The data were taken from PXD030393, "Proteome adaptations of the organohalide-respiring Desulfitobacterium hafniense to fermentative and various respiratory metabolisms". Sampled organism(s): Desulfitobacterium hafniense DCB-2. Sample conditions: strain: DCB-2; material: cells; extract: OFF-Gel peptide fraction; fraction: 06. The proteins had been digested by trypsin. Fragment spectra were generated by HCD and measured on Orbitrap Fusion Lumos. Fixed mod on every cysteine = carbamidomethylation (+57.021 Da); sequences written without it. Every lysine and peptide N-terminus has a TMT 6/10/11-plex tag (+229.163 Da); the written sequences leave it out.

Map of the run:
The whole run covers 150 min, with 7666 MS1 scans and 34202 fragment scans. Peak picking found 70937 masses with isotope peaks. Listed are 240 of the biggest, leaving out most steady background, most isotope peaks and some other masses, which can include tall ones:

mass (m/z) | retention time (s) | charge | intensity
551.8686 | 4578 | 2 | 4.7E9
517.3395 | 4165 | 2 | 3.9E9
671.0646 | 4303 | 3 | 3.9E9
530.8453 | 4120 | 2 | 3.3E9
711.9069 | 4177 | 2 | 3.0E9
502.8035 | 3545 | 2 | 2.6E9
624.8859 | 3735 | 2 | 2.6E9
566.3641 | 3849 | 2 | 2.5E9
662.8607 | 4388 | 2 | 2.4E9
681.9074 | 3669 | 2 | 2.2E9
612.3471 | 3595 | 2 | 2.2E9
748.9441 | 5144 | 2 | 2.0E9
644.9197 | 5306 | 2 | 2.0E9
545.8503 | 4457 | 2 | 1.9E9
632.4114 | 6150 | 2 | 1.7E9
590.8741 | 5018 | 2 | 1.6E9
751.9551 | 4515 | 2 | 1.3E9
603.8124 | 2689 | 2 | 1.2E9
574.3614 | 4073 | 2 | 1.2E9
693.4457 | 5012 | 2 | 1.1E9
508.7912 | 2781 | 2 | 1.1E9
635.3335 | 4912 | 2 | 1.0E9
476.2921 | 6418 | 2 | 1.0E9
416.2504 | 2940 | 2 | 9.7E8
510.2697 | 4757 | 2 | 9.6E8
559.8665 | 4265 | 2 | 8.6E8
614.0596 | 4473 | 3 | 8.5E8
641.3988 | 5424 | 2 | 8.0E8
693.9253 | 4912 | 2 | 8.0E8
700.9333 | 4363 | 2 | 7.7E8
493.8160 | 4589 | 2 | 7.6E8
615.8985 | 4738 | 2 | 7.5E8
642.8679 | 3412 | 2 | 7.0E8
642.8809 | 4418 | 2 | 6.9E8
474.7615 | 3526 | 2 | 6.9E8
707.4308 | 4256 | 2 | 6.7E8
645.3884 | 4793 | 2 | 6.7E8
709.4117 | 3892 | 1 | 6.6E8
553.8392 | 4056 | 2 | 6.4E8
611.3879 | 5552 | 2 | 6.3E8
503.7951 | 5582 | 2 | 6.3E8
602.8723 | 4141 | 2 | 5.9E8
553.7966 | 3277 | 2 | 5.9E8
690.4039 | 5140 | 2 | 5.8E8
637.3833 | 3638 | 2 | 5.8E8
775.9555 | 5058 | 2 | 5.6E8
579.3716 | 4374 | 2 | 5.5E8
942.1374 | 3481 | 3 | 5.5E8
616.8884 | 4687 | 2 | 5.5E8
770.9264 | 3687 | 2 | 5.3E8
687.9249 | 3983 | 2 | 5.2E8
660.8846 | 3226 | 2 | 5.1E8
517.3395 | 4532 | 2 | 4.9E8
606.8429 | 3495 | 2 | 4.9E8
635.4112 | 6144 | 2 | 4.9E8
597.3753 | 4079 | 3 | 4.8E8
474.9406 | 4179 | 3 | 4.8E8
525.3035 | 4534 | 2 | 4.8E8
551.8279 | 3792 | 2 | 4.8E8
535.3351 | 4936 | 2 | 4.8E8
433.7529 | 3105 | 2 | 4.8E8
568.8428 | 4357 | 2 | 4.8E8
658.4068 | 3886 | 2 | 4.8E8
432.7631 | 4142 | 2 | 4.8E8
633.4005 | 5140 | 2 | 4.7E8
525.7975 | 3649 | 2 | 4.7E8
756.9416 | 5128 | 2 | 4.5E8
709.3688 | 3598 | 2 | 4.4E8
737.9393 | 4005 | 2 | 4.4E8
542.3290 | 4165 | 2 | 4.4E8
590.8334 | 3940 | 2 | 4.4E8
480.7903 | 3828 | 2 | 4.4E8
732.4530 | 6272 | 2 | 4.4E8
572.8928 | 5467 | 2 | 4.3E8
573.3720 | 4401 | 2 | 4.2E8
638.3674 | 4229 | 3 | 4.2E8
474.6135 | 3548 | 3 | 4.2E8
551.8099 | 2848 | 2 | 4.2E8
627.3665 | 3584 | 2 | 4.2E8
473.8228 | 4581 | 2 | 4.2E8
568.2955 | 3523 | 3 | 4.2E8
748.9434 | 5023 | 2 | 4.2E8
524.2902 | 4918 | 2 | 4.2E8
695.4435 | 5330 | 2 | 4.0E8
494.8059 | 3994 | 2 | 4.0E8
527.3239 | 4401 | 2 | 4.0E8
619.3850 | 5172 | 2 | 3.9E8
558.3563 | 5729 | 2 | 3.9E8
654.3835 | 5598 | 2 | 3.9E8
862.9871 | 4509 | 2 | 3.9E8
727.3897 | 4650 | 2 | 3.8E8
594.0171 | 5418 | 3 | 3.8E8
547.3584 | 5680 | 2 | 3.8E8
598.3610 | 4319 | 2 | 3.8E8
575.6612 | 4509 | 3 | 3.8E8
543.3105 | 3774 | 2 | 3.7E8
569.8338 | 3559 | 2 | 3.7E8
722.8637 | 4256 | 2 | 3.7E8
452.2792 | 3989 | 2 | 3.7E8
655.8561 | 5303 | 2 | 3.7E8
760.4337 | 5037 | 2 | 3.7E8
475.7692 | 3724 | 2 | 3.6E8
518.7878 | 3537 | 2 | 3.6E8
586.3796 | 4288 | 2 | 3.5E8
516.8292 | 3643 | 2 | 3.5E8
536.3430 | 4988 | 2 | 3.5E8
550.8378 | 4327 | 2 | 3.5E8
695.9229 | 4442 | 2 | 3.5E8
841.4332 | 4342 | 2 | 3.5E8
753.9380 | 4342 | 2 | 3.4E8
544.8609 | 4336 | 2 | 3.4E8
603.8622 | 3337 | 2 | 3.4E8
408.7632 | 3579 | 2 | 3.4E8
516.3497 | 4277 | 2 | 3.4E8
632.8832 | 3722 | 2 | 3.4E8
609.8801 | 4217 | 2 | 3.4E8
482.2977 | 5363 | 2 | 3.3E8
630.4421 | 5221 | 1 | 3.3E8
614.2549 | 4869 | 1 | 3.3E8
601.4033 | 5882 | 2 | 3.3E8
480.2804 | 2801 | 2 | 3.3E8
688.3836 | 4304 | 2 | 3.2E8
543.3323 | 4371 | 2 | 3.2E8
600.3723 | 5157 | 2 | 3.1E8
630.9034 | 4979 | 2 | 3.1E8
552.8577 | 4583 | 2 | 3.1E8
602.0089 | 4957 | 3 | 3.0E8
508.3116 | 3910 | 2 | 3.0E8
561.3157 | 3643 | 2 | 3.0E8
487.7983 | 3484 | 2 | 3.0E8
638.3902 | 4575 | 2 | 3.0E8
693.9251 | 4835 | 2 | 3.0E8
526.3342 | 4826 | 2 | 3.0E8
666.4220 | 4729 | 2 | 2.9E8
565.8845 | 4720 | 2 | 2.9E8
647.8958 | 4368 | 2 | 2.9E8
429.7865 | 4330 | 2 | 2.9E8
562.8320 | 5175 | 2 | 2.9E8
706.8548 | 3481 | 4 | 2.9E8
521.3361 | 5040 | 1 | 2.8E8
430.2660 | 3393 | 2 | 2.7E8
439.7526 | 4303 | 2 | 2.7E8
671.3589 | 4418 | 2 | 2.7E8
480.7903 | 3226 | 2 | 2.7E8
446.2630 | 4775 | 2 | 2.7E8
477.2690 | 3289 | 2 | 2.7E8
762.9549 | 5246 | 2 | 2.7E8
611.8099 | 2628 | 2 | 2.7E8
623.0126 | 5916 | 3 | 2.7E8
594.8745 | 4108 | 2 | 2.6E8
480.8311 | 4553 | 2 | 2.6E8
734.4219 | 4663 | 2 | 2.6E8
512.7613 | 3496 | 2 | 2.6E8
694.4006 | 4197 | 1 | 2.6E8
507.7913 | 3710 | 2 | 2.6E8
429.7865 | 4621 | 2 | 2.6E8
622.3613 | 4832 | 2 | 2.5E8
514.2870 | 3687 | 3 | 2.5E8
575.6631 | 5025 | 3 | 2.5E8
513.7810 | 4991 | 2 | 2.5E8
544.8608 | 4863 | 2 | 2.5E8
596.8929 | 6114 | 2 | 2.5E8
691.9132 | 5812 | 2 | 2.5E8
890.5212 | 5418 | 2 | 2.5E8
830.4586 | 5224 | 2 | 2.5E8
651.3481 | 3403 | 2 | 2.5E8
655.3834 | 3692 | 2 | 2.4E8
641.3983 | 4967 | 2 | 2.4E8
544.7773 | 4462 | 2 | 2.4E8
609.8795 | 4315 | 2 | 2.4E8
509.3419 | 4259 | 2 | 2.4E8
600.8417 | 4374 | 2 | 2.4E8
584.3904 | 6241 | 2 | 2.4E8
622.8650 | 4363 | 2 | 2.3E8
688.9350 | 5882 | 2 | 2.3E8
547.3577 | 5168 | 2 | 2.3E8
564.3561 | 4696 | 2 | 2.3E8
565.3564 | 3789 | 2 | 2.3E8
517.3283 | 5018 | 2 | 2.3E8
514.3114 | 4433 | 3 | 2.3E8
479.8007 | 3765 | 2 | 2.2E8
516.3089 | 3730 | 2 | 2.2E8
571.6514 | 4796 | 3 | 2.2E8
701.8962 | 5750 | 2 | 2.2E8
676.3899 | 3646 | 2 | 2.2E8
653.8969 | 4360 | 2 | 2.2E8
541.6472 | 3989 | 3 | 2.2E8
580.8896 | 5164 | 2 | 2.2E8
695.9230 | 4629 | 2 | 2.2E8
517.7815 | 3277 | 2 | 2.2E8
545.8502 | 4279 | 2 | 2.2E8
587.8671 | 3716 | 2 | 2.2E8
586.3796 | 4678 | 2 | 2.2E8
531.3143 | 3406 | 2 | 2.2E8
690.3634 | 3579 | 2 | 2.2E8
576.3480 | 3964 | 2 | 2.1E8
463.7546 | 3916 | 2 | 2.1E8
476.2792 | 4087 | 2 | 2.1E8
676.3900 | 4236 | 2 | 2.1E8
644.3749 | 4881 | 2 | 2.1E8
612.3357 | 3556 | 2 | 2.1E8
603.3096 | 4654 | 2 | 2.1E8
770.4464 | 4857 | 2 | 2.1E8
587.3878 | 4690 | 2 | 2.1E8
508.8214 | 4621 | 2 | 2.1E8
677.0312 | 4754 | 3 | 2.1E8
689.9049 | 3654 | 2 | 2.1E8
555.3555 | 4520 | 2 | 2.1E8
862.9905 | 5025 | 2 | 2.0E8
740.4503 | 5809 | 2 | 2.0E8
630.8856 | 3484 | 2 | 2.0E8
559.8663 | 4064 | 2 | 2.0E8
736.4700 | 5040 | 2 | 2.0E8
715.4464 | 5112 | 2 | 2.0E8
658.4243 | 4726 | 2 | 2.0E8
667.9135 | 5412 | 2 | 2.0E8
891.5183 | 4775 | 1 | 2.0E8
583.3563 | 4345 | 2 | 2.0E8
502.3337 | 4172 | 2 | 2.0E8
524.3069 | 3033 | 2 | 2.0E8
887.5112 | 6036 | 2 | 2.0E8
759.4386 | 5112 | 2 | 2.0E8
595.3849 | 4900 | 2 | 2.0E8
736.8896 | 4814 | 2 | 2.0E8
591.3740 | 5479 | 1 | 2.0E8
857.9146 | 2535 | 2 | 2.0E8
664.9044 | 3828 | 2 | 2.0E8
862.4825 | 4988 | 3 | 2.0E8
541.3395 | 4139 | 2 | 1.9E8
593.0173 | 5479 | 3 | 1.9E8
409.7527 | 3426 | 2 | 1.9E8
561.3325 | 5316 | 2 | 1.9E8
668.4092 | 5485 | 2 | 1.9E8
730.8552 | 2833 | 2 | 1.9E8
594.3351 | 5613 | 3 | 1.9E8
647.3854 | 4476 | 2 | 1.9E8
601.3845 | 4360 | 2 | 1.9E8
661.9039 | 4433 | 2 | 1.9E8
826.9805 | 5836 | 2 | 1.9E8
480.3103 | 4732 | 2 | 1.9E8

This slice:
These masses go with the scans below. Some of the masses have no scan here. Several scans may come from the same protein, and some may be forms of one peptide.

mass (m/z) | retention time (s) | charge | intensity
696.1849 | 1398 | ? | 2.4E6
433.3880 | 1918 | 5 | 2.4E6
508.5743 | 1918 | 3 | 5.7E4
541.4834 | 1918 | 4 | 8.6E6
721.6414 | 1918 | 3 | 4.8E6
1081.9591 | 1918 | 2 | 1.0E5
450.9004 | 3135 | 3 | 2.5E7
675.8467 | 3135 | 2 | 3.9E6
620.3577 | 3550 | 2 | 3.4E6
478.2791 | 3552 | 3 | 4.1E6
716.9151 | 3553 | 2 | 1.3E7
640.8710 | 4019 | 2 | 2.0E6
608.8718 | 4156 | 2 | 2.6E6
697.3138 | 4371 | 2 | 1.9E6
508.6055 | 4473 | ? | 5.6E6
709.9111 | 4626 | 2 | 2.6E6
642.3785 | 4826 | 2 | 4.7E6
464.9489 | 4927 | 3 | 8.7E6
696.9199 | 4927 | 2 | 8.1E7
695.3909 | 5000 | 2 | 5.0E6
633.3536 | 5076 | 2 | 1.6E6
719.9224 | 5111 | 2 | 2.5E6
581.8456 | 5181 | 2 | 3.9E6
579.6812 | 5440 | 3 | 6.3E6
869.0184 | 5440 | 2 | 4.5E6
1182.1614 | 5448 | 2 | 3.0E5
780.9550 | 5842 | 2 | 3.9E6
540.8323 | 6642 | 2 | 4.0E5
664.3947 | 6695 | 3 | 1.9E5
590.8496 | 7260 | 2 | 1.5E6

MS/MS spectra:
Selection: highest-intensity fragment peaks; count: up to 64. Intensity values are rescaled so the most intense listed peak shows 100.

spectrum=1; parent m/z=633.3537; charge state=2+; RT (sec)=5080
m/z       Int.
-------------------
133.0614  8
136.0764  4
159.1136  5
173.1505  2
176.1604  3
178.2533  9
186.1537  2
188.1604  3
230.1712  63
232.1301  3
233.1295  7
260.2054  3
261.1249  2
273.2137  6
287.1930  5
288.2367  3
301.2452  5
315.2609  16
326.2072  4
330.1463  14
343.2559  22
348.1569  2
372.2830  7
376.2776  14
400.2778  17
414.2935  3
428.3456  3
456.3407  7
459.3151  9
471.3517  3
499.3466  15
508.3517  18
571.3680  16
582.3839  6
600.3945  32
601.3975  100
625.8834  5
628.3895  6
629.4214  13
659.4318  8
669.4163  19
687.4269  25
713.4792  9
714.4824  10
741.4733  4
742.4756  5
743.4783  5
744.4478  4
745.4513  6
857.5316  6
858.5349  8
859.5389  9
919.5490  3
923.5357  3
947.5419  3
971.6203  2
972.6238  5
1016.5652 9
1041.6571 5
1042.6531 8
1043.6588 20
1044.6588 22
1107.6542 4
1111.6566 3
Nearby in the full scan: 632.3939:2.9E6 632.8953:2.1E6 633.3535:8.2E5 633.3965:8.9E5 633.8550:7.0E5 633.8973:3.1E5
Assignments: y1 (133.0614), Y immonium (136.0764), tag ion (230.1712), y2 (232.1301), b1 (287.1930), internal SPY-H2O (330.1463), internal SPY (348.1569), a2 (372.2830), b2 (400.2778), a3 (471.3517), b3 (499.3466), b4-H2O (582.3839), b4 (600.3945), a5 (659.4318), b5-H2O (669.4163), b5 (687.4269), a7 (919.5490), b7 (947.5419), b8-H2O (1016.5652)
Proposed sequence: GIVTSPYSVN [99%]
Protein: Methylthioribose-1-phosphate isomerase (mtnA, B8FRM1)

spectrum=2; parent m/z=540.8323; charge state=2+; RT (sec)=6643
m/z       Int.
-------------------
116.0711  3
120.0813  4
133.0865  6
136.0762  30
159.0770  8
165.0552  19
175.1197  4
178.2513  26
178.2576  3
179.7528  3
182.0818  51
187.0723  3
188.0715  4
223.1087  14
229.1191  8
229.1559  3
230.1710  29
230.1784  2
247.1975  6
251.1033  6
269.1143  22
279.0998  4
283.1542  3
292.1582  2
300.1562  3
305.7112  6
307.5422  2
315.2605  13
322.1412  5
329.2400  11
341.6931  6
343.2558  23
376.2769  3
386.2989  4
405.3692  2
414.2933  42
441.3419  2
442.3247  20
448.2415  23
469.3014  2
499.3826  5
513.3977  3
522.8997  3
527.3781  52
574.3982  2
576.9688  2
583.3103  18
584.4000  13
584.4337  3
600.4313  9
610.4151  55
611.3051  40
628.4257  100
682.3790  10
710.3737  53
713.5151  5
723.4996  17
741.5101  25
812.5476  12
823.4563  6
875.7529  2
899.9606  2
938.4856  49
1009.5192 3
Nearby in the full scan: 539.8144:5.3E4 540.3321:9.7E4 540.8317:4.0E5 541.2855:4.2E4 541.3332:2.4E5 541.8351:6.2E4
Assignments: Y immonium (136.0762), internal AS (159.0770), y1 (182.0818), tag ion (230.1710), y2-H2O (251.1033), y2 (269.1143), a1 (315.2605), y3-H2O (322.1412), b1 (343.2558), a2 (386.2989), b2 (414.2933), a3 (499.3826), b3 (527.3781), a4 (600.4313), b4-H2O (610.4151), b4 (628.4257), a5 (713.5151), b5-H2O (723.4996), b5 (741.5101), b6 (812.5476)
Proposed sequence: IALTIASY [99%]
Protein: Pyrimidine-nucleoside phosphorylase (Dhaf_3447, B8FPN3)

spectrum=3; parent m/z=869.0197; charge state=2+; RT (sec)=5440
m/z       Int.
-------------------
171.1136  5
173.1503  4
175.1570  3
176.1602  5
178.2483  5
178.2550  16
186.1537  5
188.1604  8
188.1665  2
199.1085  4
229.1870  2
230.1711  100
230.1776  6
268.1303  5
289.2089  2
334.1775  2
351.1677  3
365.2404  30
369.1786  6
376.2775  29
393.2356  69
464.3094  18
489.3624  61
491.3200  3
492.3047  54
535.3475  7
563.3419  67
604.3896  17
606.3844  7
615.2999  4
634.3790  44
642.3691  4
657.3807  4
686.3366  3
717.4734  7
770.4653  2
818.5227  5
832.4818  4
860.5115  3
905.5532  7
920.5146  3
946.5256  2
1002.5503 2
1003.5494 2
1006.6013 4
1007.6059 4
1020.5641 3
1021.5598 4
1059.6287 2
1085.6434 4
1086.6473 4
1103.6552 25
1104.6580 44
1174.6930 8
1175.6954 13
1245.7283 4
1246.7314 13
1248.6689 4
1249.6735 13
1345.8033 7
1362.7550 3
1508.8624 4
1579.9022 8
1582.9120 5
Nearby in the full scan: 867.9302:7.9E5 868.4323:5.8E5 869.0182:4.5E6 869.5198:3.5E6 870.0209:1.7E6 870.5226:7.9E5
Assignments: internal VA (171.1136), internal PT (199.1085), tag ion (230.1711), a1 (365.2404), y1 (376.2775), b1 (393.2356), a2 (464.3094), y2 (489.3624), b2 (492.3047), a3 (535.3475), b3 (563.3419), y3 (604.3896), a4 (606.3844), internal PTSTID (615.2999), b4 (634.3790), y4 (717.4734), y5 (818.5227), b6 (832.4818), prec-NH3²⁺ (860.5115), y6 (905.5532), b8-H2O (1002.5503), b8-H2O isotope (1003.5494), y7 (1006.6013), y7 isotope (1007.6059), b8 (1020.5641), b8 isotope (1021.5598), y8-H2O (1085.6434), y8-H2O isotope (1086.6473), y8 (1103.6552), y9 (1174.6930), y10 (1245.7283), b10 (1248.6689)
Proposed sequence: YVAAPTSTIDLK [99%]
Protein: Methylthioribose-1-phosphate isomerase (mtnA, B8FRM1)

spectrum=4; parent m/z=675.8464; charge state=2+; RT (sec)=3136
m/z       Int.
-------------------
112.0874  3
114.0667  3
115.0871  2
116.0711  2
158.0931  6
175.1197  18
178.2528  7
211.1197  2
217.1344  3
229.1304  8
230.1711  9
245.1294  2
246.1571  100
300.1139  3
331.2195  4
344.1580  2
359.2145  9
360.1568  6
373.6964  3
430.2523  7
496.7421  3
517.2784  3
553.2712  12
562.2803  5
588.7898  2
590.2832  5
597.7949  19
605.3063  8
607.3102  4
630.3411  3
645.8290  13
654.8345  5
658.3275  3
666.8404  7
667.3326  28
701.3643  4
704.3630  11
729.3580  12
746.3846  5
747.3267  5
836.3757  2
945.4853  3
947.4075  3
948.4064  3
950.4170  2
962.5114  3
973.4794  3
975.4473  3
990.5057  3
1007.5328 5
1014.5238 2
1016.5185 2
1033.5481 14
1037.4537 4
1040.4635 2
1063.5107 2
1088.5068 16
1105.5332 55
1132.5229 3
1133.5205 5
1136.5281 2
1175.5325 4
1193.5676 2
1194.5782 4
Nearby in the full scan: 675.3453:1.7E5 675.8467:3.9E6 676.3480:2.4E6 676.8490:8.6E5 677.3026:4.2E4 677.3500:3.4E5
Assignments: R-NH3 immonium (112.0874), y1-NH3 (158.0931), y1 (175.1197), internal PF-CO (217.1344), y2-NH3 (229.1304), tag ion (230.1711), internal PF (245.1294), y2 (246.1571), a1 (331.2195), y3-NH3 (344.1580), b1 (359.2145), internal PFD (360.1568), b4²⁺ (373.6964), b2 (430.2523), y8²⁺ (496.7421), b7²⁺ (553.2712), b8²⁺ (588.7898), b3 (590.2832), y5 (605.3063), prec-H2O²⁺ (666.8404), prec-NH3²⁺ (667.3326), b4-NH3 (729.3580), b4 (746.3846), a6 (962.5114), b6-NH3 (973.4794), y8-NH3 (975.4473), b6 (990.5057), b7-NH3 (1088.5068), b7 (1105.5332)
Proposed sequence: EACRPFDAR [99%]
Protein: 3-oxoacyl-[acyl-carrier-protein] synthase 2 (Dhaf_3814, B8FRS0)

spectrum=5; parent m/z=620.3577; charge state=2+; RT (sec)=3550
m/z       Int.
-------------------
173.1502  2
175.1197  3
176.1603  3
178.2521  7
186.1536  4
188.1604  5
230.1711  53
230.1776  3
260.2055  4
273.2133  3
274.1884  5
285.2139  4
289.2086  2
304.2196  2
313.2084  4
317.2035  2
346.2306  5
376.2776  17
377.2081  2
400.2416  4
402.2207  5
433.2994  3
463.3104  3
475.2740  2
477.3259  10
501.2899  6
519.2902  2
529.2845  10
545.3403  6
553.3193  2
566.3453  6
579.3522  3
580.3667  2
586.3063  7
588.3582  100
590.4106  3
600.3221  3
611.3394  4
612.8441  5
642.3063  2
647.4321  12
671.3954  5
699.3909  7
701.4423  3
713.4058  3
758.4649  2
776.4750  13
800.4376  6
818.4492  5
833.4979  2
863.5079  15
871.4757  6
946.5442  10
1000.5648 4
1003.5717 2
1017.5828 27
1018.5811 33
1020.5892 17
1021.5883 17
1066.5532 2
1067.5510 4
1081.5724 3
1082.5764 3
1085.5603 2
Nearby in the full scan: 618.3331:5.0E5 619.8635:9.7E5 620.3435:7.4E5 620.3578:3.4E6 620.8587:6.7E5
Assignments: tag ion (230.1711), y1 (376.2776), b1 (377.2081), b2-CH4SO (400.2416), y2 (477.3259), b3-CH4SO (529.2845), b4-CH4SO (586.3063), prec-CH4SO²⁺ (588.3582), y3 (590.4106), y4 (647.4321), b5-CH4SO (699.3909), y5-H2O (758.4649), y5 (776.4750), b6-CH4SO (800.4376), y6 (863.5079)
Proposed sequence: M[+15.9949]SEGLTK [90%]
Protein: Small multidrug resistance protein (Dhaf_2083, B8FRY2)

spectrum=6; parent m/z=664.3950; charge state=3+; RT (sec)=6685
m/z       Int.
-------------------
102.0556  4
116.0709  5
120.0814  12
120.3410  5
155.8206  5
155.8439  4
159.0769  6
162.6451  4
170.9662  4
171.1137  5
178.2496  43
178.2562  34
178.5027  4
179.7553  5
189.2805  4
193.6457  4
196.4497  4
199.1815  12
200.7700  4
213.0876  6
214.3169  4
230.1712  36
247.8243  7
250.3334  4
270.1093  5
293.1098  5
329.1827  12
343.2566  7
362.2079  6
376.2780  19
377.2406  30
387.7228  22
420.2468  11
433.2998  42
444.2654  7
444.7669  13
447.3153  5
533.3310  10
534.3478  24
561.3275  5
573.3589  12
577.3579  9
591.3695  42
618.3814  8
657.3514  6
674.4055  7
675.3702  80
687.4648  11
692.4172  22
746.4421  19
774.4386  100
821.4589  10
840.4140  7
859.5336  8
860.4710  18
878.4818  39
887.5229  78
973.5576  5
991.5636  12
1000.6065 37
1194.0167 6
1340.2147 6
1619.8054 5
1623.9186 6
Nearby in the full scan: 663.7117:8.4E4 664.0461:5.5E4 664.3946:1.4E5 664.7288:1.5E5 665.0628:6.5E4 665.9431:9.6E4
Assignments: E immonium (102.0556), F immonium (120.0814), internal TG (159.0769), internal LG (171.1137), tag ion (230.1712), y1 (376.2780), b1 (377.2406), y2 (433.2998), a3 (533.3310), y3 (534.3478), b3 (561.3275), y4-H2O (573.3589), y4 (591.3695), y5-H2O (674.4055), b4 (675.3702), y5 (692.4172), a5 (746.4421), b5 (774.4386), y6 (821.4589), a6 (859.5336), y7-H2O (860.4710), y7 (878.4818), b6 (887.5229), y8-H2O (973.5576), y8 (991.5636), b7 (1000.6065)
Proposed sequence: FPSNVLLLGETGTGK [99%]
Protein: Sigma54 specific transcriptional regulator, Fis family (Dhaf_1014, B8FYI7)

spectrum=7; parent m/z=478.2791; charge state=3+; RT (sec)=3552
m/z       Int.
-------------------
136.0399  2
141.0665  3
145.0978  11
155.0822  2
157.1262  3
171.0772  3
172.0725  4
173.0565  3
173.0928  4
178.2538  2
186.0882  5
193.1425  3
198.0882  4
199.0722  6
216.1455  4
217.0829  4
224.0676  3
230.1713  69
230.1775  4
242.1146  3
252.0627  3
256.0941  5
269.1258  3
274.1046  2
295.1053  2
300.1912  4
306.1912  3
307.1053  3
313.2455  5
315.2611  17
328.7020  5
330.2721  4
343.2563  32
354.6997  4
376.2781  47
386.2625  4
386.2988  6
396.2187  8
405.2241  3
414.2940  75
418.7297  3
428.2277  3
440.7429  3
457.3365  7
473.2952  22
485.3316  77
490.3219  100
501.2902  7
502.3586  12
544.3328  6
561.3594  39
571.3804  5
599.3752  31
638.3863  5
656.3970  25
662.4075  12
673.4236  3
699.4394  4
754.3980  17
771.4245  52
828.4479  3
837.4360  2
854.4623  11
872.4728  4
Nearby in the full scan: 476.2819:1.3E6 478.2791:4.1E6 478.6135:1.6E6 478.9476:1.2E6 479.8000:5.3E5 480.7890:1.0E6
Assignments: internal TA-CO (145.0978), internal TA-H2O (155.0822), internal NG (172.0725), internal GD (173.0565), internal TA (173.0928), internal AN (186.0882), internal DT-H2O (199.0722), internal DT (217.0829), tag ion (230.1713), internal GDT-H2O (256.0941), internal GDT (274.1046), a1 (315.2611), b1 (343.2563), y1 (376.2781), a2 (386.2988), b2 (414.2940), a3 (457.3365), y2-NH3 (473.2952), b3 (485.3316), y2 (490.3219), y3-NH3 (544.3328), y3 (561.3594), a4 (571.3804), b4 (599.3752), b5-H2O (638.3863), b5 (656.3970), y4 (662.4075), b6-NH3 (754.3980), b6 (771.4245), b7-H2O (854.4623), b7 (872.4728)
Proposed sequence: IAANGDTANK [99%]
Protein: Methylthioribose-1-phosphate isomerase (mtnA, B8FRM1)

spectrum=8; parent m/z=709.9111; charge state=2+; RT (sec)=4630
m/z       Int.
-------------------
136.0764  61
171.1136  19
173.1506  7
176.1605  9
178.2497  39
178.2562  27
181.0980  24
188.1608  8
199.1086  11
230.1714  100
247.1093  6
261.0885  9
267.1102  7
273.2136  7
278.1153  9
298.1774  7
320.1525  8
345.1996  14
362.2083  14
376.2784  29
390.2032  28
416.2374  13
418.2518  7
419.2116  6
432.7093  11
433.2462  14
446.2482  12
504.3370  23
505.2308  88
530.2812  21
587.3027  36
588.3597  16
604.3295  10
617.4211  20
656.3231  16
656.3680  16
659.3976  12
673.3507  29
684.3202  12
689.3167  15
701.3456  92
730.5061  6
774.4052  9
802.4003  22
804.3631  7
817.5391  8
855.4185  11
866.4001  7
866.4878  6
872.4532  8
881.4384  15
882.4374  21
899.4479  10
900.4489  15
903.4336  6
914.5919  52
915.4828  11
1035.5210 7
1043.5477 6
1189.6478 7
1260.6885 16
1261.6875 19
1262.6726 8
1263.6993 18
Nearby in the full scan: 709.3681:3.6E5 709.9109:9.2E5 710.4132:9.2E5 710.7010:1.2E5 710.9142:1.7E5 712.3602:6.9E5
Assignments: tag ion (230.1714), internal PSL (298.1774), a1 (362.2083), y1 (376.2784), b1 (390.2032), y2 (504.3370), b2 (505.2308), y3 (617.4211), b4 (689.3167), y4 (730.5061), a5 (774.4052), b5 (802.4003), y5 (817.5391), y6 (914.5919), b6 (915.4828), b7 (1043.5477)
Proposed sequence: CDPSLLQK [99%]
Protein: Sigma54 specific transcriptional regulator, Fis family (Dhaf_1014, B8FYI7)

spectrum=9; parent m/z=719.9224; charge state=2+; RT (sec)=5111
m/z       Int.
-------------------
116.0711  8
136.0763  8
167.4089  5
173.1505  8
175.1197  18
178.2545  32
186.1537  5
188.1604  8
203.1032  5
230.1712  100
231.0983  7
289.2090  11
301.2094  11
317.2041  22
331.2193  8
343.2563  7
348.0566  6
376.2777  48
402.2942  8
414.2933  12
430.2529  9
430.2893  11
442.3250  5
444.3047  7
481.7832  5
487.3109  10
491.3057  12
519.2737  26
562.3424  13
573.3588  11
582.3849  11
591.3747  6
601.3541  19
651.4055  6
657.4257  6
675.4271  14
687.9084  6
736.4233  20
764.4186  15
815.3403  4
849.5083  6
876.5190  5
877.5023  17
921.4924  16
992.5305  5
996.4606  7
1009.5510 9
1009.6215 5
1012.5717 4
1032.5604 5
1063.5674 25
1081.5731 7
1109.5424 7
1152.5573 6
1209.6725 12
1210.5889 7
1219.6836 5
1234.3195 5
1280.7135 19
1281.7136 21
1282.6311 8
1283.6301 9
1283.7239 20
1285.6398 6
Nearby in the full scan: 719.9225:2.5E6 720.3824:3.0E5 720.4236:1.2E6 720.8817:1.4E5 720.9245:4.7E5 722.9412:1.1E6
Assignments: Y immonium (136.0763), tag ion (230.1712), a1 (289.2090), b1 (317.2041), y1 (376.2777), a2 (402.2942), b2 (430.2893), b3 (487.3109), y2 (491.3057), y3 (562.3424), a4 (573.3588), b4 (601.3541), y4 (675.4271), a5 (736.4233), b5 (764.4186), a6 (849.5083), b6 (877.5023), y7-NH3 (992.5305), y7 (1009.5510), b8 (1063.5674)
Proposed sequence: SLGNYLADK [99%]
Protein: Sigma54 specific transcriptional regulator, Fis family (Dhaf_1014, B8FYI7)

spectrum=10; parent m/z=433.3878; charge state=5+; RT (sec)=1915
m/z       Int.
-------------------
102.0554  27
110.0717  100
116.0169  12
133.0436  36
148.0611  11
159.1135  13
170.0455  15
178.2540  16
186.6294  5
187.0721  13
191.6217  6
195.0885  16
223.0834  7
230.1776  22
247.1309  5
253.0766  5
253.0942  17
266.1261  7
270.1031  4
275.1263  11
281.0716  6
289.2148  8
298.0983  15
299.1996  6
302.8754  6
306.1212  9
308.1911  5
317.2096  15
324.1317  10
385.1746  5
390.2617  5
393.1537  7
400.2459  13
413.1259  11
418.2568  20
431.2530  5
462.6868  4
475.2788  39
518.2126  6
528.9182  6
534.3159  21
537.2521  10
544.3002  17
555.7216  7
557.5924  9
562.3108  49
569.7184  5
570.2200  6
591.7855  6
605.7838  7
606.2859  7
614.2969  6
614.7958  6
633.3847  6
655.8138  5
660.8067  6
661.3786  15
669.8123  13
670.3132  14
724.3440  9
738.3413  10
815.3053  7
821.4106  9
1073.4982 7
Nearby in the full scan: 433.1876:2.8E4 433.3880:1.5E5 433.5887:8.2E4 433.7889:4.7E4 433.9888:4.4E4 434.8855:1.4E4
Assignments: E immonium (102.0554), H immonium (110.0717), C(cam) immonium (133.0436), y1 (148.0611), y2-H2O (187.0721), internal HG (195.0885), internal HH-CO (247.1309), internal HD (253.0942), internal HQ (266.1261), internal CH-CO (270.1031), internal HH (275.1263), a1 (289.2148), internal CH (298.0983), internal HGE-H2O (306.1212), b1 (317.2096), internal HGE (324.1317), a2 (390.2617), b2-H2O (400.2459), internal CHD (413.1259), b2 (418.2568), b3 (475.2788), internal HDHQ (518.2126), a4 (534.3159), b8²⁺ (537.2521), b4-H2O (544.3002), b4 (562.3108), b9²⁺ (605.7838), b9²⁺ isotope (606.2859), a5 (633.3847), b10-H2O²⁺ (660.8067), b5 (661.3786), b10²⁺ (669.8123), b10²⁺ isotope (670.3132), b11²⁺ (738.3413), b6 (821.4106), b8 (1073.4982)
Proposed sequence: STGSVCHDHQHHGECGE [99%]
Protein: Dinitrogenase iron-molybdenum cofactor biosynthesis protein (Dhaf_1986, B8FRB1)

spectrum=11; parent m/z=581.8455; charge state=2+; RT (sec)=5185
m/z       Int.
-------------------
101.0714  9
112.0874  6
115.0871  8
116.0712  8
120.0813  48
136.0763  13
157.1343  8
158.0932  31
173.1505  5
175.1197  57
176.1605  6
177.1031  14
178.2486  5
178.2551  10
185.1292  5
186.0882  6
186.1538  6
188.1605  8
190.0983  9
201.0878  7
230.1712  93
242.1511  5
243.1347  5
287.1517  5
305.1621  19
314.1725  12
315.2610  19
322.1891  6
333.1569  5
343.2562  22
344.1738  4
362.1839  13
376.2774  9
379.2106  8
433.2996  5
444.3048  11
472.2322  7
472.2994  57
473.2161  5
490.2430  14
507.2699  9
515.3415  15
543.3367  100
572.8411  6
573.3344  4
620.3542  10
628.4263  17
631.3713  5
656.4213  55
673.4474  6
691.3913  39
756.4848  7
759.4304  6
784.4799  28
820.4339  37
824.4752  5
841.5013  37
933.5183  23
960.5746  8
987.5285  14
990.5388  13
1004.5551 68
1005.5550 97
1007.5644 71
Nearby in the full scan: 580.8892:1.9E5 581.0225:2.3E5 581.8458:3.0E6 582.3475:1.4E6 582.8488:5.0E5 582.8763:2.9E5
Assignments: Q immonium (101.0714), R-NH3 immonium (112.0874), F immonium (120.0813), internal AI-CO (157.1343), y1-NH3 (158.0932), y1 (175.1197), internal AI (185.1292), internal QG (186.0882), internal EA (201.0878), tag ion (230.1712), internal IQ (242.1511), y2-NH3 (305.1621), internal EAI (314.1725), a1 (315.2610), y2 (322.1891), internal QGF (333.1569), b1 (343.2562), y3-NH3 (362.1839), y3 (379.2106), a2 (444.3048), b2 (472.2994), y4-NH3 (490.2430), y4 (507.2699), a3 (515.3415), b3 (543.3367), prec-H2O²⁺ (572.8411), prec-NH3²⁺ (573.3344), y5 (620.3542), a4 (628.4263), b4 (656.4213), y6 (691.3913), a5 (756.4848), b5 (784.4799), y7 (820.4339), b6-NH3 (824.4752), b6 (841.5013)
Proposed sequence: LEAIQGFR [99%]
Protein: Pyrimidine-nucleoside phosphorylase (Dhaf_3447, B8FPN3)

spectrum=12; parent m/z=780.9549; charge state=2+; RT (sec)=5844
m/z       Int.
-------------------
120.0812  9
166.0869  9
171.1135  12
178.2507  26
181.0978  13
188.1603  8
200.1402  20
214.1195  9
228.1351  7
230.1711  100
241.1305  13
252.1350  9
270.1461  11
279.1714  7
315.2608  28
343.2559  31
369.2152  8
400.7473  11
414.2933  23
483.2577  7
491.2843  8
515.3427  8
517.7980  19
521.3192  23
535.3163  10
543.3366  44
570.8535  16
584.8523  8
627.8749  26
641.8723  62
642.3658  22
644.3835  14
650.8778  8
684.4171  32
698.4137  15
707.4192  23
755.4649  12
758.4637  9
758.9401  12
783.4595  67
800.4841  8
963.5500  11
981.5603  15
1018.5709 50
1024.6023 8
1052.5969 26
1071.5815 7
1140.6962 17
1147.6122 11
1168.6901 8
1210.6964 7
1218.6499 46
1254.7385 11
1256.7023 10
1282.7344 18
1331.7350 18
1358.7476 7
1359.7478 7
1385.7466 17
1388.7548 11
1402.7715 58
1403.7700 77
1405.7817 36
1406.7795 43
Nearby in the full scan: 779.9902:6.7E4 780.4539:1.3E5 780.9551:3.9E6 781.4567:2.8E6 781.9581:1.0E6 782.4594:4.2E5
Assignments: F immonium (120.0812), y1 (166.0869), tag ion (230.1711), internal PTA-H2O (252.1350), internal PTA (270.1461), y2 (279.1714), a1 (315.2608), b1 (343.2559), internal PTAV (369.2152), b2 (414.2933), internal PTAVN (483.2577), b7-NH3²⁺ (491.2843), a3 (515.3427), b8²⁺ (535.3163), b3 (543.3366), b9²⁺ (584.8523), b10²⁺ (641.8723), b4 (644.3835), b11²⁺ (698.4137), b5-NH3 (783.4595), b5 (800.4841), b7-NH3 (981.5603), y9 (1018.5709), b8-NH3 (1052.5969), a9 (1140.6962), y10 (1147.6122), b9 (1168.6901), y11 (1218.6499), a10 (1254.7385), b10 (1282.7344)
Proposed sequence: LAETRPTAVNLF [99%]
Protein: Methylthioribose-1-phosphate isomerase (mtnA, B8FRM1)

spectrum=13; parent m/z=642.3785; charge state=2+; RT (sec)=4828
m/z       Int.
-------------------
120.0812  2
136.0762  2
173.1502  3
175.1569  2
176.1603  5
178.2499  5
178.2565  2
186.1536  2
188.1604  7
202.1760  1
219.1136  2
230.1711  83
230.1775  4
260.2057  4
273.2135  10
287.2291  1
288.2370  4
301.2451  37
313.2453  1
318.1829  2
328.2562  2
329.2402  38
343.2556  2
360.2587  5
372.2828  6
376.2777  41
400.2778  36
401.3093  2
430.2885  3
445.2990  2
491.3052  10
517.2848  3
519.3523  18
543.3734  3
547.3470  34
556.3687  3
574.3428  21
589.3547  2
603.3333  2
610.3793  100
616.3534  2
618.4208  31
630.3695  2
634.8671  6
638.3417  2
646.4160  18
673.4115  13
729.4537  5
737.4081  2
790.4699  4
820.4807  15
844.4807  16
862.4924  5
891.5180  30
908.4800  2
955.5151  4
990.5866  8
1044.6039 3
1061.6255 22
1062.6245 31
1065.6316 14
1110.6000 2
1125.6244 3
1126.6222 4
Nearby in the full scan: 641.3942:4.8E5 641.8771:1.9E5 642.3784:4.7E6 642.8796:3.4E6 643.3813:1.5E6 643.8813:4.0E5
Assignments: F immonium (120.0812), tag ion (230.1711), a1 (301.2451), internal AFV (318.1829), b1 (329.2402), a2 (372.2828), y1 (376.2777), b2 (400.2778), y2 (491.3052), a3 (519.3523), b3 (547.3470), y3-CH4SO (574.3428), prec-CH4SO²⁺ (610.3793), a4 (618.4208), y3 (638.3417), b4 (646.4160), y4-CH4SO (673.4115), b5-CH4SO (729.4537), y4 (737.4081), y5-CH4SO (820.4807), b6-CH4SO (844.4807), y6-CH4SO (891.5180), b6 (908.4800), y6 (955.5151)
Proposed sequence: VAFVM[+15.9949]DK [99%]
Protein: Ferrous iron transport protein B (Dhaf_0292, B8G0U1)

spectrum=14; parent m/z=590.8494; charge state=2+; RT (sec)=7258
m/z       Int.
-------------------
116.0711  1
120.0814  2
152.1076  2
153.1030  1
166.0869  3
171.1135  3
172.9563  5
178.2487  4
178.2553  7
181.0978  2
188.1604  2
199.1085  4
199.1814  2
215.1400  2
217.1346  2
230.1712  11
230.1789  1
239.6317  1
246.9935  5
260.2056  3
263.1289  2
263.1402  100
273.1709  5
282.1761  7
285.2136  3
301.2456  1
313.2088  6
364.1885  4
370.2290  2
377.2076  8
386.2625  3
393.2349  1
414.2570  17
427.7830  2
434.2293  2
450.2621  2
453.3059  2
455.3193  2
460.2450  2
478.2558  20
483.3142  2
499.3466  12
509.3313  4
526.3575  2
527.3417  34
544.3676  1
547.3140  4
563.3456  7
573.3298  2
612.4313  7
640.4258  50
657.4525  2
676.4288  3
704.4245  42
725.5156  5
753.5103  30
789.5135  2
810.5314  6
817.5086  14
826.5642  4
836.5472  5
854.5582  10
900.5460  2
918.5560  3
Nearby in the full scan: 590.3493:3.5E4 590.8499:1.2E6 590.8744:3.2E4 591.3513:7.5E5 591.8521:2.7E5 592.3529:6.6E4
Assignments: F immonium (120.0814), y1 (166.0869), internal TP-CO (171.1135), internal TP-H2O (181.0978), internal TP (199.1085), internal TI (215.1400), tag ion (230.1712), y2 (263.1402), y3 (364.1885), b1 (377.2076), b2-CH4SO (414.2570), a2 (450.2621), b2-H2O (460.2450), b2 (478.2558), b3-CH4SO (527.3417), a3 (563.3456), b3-H2O (573.3298), b4-CH4SO (640.4258), a4 (676.4288), b4 (704.4245), b5-CH4SO (753.5103), a5 (789.5135), b5 (817.5086), b6-CH4SO (854.5582), b6-H2O (900.5460), b6 (918.5560)
Proposed sequence: M[+15.9949]TILLTPF [99%]
Protein: Ferrous iron transport protein B (Dhaf_0292, B8G0U1)

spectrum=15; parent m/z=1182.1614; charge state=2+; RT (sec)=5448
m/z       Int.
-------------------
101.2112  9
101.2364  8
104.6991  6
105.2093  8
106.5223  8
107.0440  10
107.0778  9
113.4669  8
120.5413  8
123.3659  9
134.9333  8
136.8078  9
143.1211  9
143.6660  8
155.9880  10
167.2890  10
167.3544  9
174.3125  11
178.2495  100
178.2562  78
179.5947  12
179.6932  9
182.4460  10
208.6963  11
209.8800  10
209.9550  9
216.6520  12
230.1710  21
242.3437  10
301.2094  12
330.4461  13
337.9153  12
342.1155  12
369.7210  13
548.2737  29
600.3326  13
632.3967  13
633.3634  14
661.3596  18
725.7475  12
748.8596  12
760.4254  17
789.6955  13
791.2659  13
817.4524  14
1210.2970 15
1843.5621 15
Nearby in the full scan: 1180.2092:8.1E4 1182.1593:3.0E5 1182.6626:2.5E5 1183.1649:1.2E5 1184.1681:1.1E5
Assignments: tag ion (230.1710), b1 (301.2094), b3 (548.2737), y3 (632.3967), a4 (633.3634), b4 (661.3596), b5 (760.4254), b6 (817.4524)
Proposed sequence: ASCIVGTGVGGVTTLEQQK [85%]
Protein: 3-oxoacyl-[acyl-carrier-protein] synthase 2 (Dhaf_3814, B8FRS0)

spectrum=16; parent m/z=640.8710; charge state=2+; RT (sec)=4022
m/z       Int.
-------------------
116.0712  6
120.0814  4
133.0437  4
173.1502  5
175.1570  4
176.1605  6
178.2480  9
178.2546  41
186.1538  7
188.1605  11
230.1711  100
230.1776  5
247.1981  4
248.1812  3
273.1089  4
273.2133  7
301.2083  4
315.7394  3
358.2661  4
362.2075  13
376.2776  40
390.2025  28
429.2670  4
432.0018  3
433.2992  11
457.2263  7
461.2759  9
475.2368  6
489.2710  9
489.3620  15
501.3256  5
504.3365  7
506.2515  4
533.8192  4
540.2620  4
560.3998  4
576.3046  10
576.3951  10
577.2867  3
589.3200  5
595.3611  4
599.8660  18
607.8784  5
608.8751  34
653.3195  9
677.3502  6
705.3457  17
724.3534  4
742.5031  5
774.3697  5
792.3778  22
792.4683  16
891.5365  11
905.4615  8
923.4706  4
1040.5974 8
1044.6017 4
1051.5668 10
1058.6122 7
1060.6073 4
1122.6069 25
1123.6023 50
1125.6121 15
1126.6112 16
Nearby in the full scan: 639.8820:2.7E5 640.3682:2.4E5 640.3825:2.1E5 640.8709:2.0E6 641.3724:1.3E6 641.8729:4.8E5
Assignments: C(cam) immonium (133.0437), tag ion (230.1711), y1-H2O (358.2661), a1 (362.2075), y1 (376.2776), b1 (390.2025), a2 (461.2759), b2 (489.2710), y2 (489.3620), b3 (576.3046), y3 (576.3951), a4 (677.3502), b4 (705.3457), b5-H2O (774.3697), b5 (792.3778), y5 (792.4683), y6 (891.5365), b6 (905.4615)
Proposed sequence: CVSESLK [99%]
Protein: Exodeoxyribonuclease III Xth (Dhaf_4586, B8FWT9)

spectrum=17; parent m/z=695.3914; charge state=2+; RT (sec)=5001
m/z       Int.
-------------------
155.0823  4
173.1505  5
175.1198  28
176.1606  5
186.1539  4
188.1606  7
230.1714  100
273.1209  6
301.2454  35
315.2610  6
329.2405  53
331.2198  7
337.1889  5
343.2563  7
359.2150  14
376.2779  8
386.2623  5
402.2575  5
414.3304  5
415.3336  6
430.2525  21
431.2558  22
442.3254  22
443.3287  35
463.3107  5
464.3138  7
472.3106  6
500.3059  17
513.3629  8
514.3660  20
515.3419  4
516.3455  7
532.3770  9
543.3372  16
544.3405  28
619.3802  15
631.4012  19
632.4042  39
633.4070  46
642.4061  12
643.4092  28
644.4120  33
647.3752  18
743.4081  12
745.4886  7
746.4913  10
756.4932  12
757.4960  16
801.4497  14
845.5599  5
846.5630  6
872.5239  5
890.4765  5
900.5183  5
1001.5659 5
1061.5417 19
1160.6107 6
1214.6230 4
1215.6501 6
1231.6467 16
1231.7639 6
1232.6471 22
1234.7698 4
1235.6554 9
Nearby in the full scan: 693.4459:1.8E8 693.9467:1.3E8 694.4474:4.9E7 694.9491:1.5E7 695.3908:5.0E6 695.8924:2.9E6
Assignments: y1 (175.1198), tag ion (230.1714), y2-NH3 (273.1209), a1 (301.2454), b1 (329.2405), b2 (386.2623), a3 (472.3106), b3 (500.3059), a4 (619.3802), b4 (647.3752), y7 (743.4081), b6 (801.4497), a7 (872.5239), y8 (890.4765), b7 (900.5183), b8 (1001.5659), y10 (1061.5417)
Proposed sequence: VGNFPGVTVDR [99%]
Protein: Ferrous iron transport protein B (Dhaf_0292, B8G0U1)

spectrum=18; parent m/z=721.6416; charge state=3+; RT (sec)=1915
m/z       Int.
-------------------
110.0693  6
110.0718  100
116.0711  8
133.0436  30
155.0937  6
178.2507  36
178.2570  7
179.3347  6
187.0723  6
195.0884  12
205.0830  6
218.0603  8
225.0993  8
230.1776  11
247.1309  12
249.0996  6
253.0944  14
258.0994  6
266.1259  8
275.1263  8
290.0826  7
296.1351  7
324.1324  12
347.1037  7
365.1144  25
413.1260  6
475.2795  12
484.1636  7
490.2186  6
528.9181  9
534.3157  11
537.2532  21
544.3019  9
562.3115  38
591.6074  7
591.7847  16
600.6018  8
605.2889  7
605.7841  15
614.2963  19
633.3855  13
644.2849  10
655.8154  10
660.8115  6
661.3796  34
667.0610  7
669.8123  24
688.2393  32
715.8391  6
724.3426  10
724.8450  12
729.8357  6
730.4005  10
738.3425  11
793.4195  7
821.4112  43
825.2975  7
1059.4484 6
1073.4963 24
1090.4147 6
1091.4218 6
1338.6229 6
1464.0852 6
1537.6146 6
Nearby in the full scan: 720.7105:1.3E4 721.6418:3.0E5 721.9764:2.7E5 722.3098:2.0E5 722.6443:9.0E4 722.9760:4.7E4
Same neutral mass as scan 10, at another charge and at about the same time. The peaks in common include that scan's b4, b5, b6, b8, b8²⁺, b9²⁺, b10²⁺ and b11²⁺.
Assignments: H immonium (110.0718), C(cam) immonium (133.0436), y2-H2O (187.0723), internal HG (195.0884), y2 (205.0830), internal CG (218.0603), internal HD-CO (225.0993), internal HH-CO (247.1309), internal HD (253.0944), internal HQ (266.1259), internal HH (275.1263), internal EC (290.0826), internal HGE (324.1324), y3-H2O (347.1037), y3 (365.1144), internal CHD (413.1260), b3 (475.2795), internal HGEC (484.1636), a4 (534.3157), b8²⁺ (537.2532), b4-H2O (544.3019), b4 (562.3115), b9²⁺ (605.7841), a5 (633.3855), b10-H2O²⁺ (660.8115), b5 (661.3796), b10²⁺ (669.8123), y6 (688.2393), b11-NH3²⁺ (729.8357), b11²⁺ (738.3425), a6 (793.4195), b6 (821.4112), y7 (825.2975), b8 (1073.4963), y9 (1090.4147), y9 isotope (1091.4218), b10 (1338.6229)
Proposed sequence: STGSVCHDHQHHGECGE [99%]
Protein: Dinitrogenase iron-molybdenum cofactor biosynthesis protein (Dhaf_1986, B8FRB1)

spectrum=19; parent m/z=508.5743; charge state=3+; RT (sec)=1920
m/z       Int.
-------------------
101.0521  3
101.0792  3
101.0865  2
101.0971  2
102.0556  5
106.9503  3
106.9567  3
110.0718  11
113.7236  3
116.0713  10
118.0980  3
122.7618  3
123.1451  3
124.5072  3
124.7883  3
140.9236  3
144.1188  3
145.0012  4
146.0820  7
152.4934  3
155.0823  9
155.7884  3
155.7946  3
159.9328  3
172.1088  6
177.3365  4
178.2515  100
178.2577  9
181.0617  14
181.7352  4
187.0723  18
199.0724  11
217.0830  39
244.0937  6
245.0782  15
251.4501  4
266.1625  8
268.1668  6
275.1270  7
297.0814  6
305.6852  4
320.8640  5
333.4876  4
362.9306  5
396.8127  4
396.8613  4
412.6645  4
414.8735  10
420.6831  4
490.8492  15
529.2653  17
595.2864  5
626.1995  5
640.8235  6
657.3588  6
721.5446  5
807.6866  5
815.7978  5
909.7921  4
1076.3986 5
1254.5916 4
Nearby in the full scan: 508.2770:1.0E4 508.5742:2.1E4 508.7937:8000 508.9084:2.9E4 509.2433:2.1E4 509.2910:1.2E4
Assignments: none
Proposed sequence: no reliable match

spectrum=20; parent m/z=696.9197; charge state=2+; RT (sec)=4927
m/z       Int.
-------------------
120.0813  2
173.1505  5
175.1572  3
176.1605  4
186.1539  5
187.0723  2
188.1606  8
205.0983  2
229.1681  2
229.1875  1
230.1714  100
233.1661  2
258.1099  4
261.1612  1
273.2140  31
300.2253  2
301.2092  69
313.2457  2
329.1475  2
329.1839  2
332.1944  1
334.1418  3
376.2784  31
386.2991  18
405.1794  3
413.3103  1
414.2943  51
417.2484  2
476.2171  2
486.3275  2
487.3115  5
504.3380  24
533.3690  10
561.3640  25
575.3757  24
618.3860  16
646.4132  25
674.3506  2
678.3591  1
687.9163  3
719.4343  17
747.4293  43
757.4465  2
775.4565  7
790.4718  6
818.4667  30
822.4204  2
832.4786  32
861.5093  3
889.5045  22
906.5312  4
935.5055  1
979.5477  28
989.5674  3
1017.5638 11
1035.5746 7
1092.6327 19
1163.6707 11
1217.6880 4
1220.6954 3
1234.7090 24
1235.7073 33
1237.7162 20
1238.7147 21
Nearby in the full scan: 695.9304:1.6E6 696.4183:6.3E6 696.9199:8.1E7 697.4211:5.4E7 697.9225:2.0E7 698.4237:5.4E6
Assignments: F immonium (120.0813), internal GE (187.0723), internal FG (205.0983), tag ion (230.1714), internal LF-CO (233.1661), internal GEA (258.1099), internal LF (261.1612), a1 (273.2140), b1 (301.2092), internal GEAA (329.1475), internal FGE (334.1418), y1 (376.2784), a2 (386.2991), internal FGEA (405.1794), b2 (414.2943), y2-H2O (486.3275), y2-NH3 (487.3115), y2 (504.3380), a3 (533.3690), b3 (561.3640), y3 (575.3757), b4 (618.3860), y4 (646.4132), prec-H2O²⁺ (687.9163), a5 (719.4343), b5 (747.4293), y5-H2O (757.4465), y5 (775.4565), a6 (790.4718), b6 (818.4667), y6 (832.4786), a7 (861.5093), b7 (889.5045), y7 (979.5477), a8 (989.5674), b8 (1017.5638), y8 (1092.6327)
Proposed sequence: ALFGEAAQK [99%]
Protein: 3-oxoacyl-[acyl-carrier-protein] synthase 2 (Dhaf_3814, B8FRS0)

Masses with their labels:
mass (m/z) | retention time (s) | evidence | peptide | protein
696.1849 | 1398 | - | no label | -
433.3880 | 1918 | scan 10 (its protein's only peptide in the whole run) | STGSVCHDHQHHGECGE | Dinitrogenase iron-molybdenum cofactor biosynthesis protein (B8FRB1) (rests on one peptide)
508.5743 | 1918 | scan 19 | no label | -
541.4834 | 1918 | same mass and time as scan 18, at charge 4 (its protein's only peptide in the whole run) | STGSVCHDHQHHGECGE | Dinitrogenase iron-molybdenum cofactor biosynthesis protein (B8FRB1) (rests on one peptide)
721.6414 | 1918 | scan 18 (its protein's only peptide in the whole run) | STGSVCHDHQHHGECGE | Dinitrogenase iron-molybdenum cofactor biosynthesis protein (B8FRB1) (rests on one peptide)
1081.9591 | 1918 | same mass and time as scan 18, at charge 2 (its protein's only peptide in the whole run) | STGSVCHDHQHHGECGE | Dinitrogenase iron-molybdenum cofactor biosynthesis protein (B8FRB1) (rests on one peptide)
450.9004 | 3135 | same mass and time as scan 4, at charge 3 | EACRPFDAR | 3-oxoacyl-[acyl-carrier-protein] synthase 2 (B8FRS0)
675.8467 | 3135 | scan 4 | EACRPFDAR | 3-oxoacyl-[acyl-carrier-protein] synthase 2 (B8FRS0)
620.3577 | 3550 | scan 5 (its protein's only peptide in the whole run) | M[+15.9949]SEGLTK | Small multidrug resistance protein (B8FRY2) (rests on one peptide)
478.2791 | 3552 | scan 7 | IAANGDTANK | mtnA
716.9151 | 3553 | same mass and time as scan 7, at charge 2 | IAANGDTANK | mtnA
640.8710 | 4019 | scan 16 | CVSESLK | Exodeoxyribonuclease III Xth (B8FWT9)
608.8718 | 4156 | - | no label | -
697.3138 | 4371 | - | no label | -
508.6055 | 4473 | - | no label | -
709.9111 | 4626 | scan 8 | CDPSLLQK | Sigma54 specific transcriptional regulator, Fis family (B8FYI7)
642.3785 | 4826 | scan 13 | VAFVM[+15.9949]DK | Ferrous iron transport protein B (B8G0U1)
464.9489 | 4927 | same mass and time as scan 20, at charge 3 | ALFGEAAQK | 3-oxoacyl-[acyl-carrier-protein] synthase 2 (B8FRS0)
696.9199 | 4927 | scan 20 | ALFGEAAQK | 3-oxoacyl-[acyl-carrier-protein] synthase 2 (B8FRS0)
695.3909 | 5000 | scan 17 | VGNFPGVTVDR | Ferrous iron transport protein B (B8G0U1)
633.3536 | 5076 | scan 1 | GIVTSPYSVN | mtnA
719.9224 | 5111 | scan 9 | SLGNYLADK | Sigma54 specific transcriptional regulator, Fis family (B8FYI7)
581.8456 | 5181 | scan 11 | LEAIQGFR | Pyrimidine-nucleoside phosphorylase (B8FPN3)
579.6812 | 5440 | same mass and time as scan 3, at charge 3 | YVAAPTSTIDLK | mtnA
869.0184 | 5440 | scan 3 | YVAAPTSTIDLK | mtnA
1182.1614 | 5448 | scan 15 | ASCIVGTGVGGVTTLEQQK | 3-oxoacyl-[acyl-carrier-protein] synthase 2 (B8FRS0)
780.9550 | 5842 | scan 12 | LAETRPTAVNLF | mtnA
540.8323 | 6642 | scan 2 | IALTIASY | Pyrimidine-nucleoside phosphorylase (B8FPN3)
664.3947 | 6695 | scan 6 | FPSNVLLLGETGTGK | Sigma54 specific transcriptional regulator, Fis family (B8FYI7)
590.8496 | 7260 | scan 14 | M[+15.9949]TILLTPF | Ferrous iron transport protein B (B8G0U1)

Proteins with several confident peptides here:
- Scans 1, 3, 7 and 12: 4 peptides of Methylthioribose-1-phosphate isomerase (mtnA, B8FRM1). These scans cover residues 82-93, 237-246, 264-275 and 328-337 of its 345 residues.
- Scans 2 and 11: 2 peptides of Pyrimidine-nucleoside phosphorylase (Dhaf_3447, B8FPN3). These scans cover residues 124-131 and 271-278 of its 430 residues.
- Scans 4, 15 and 20: 3 peptides of 3-oxoacyl-[acyl-carrier-protein] synthase 2 (Dhaf_3814, B8FRS0). These scans cover residues 101-119, 218-226 and 321-329 of its 412 residues.
- Scans 6, 8 and 9: 3 peptides of Sigma54 specific transcriptional regulator, Fis family (Dhaf_1014, B8FYI7). These scans cover residues 52-59, 249-257 and 352-366 of its 645 residues.
- Scans 13, 14 and 17: 3 peptides of Ferrous iron transport protein B (Dhaf_0292, B8G0U1). These scans cover residues 142-152, 497-503 and 543-550 of its 784 residues.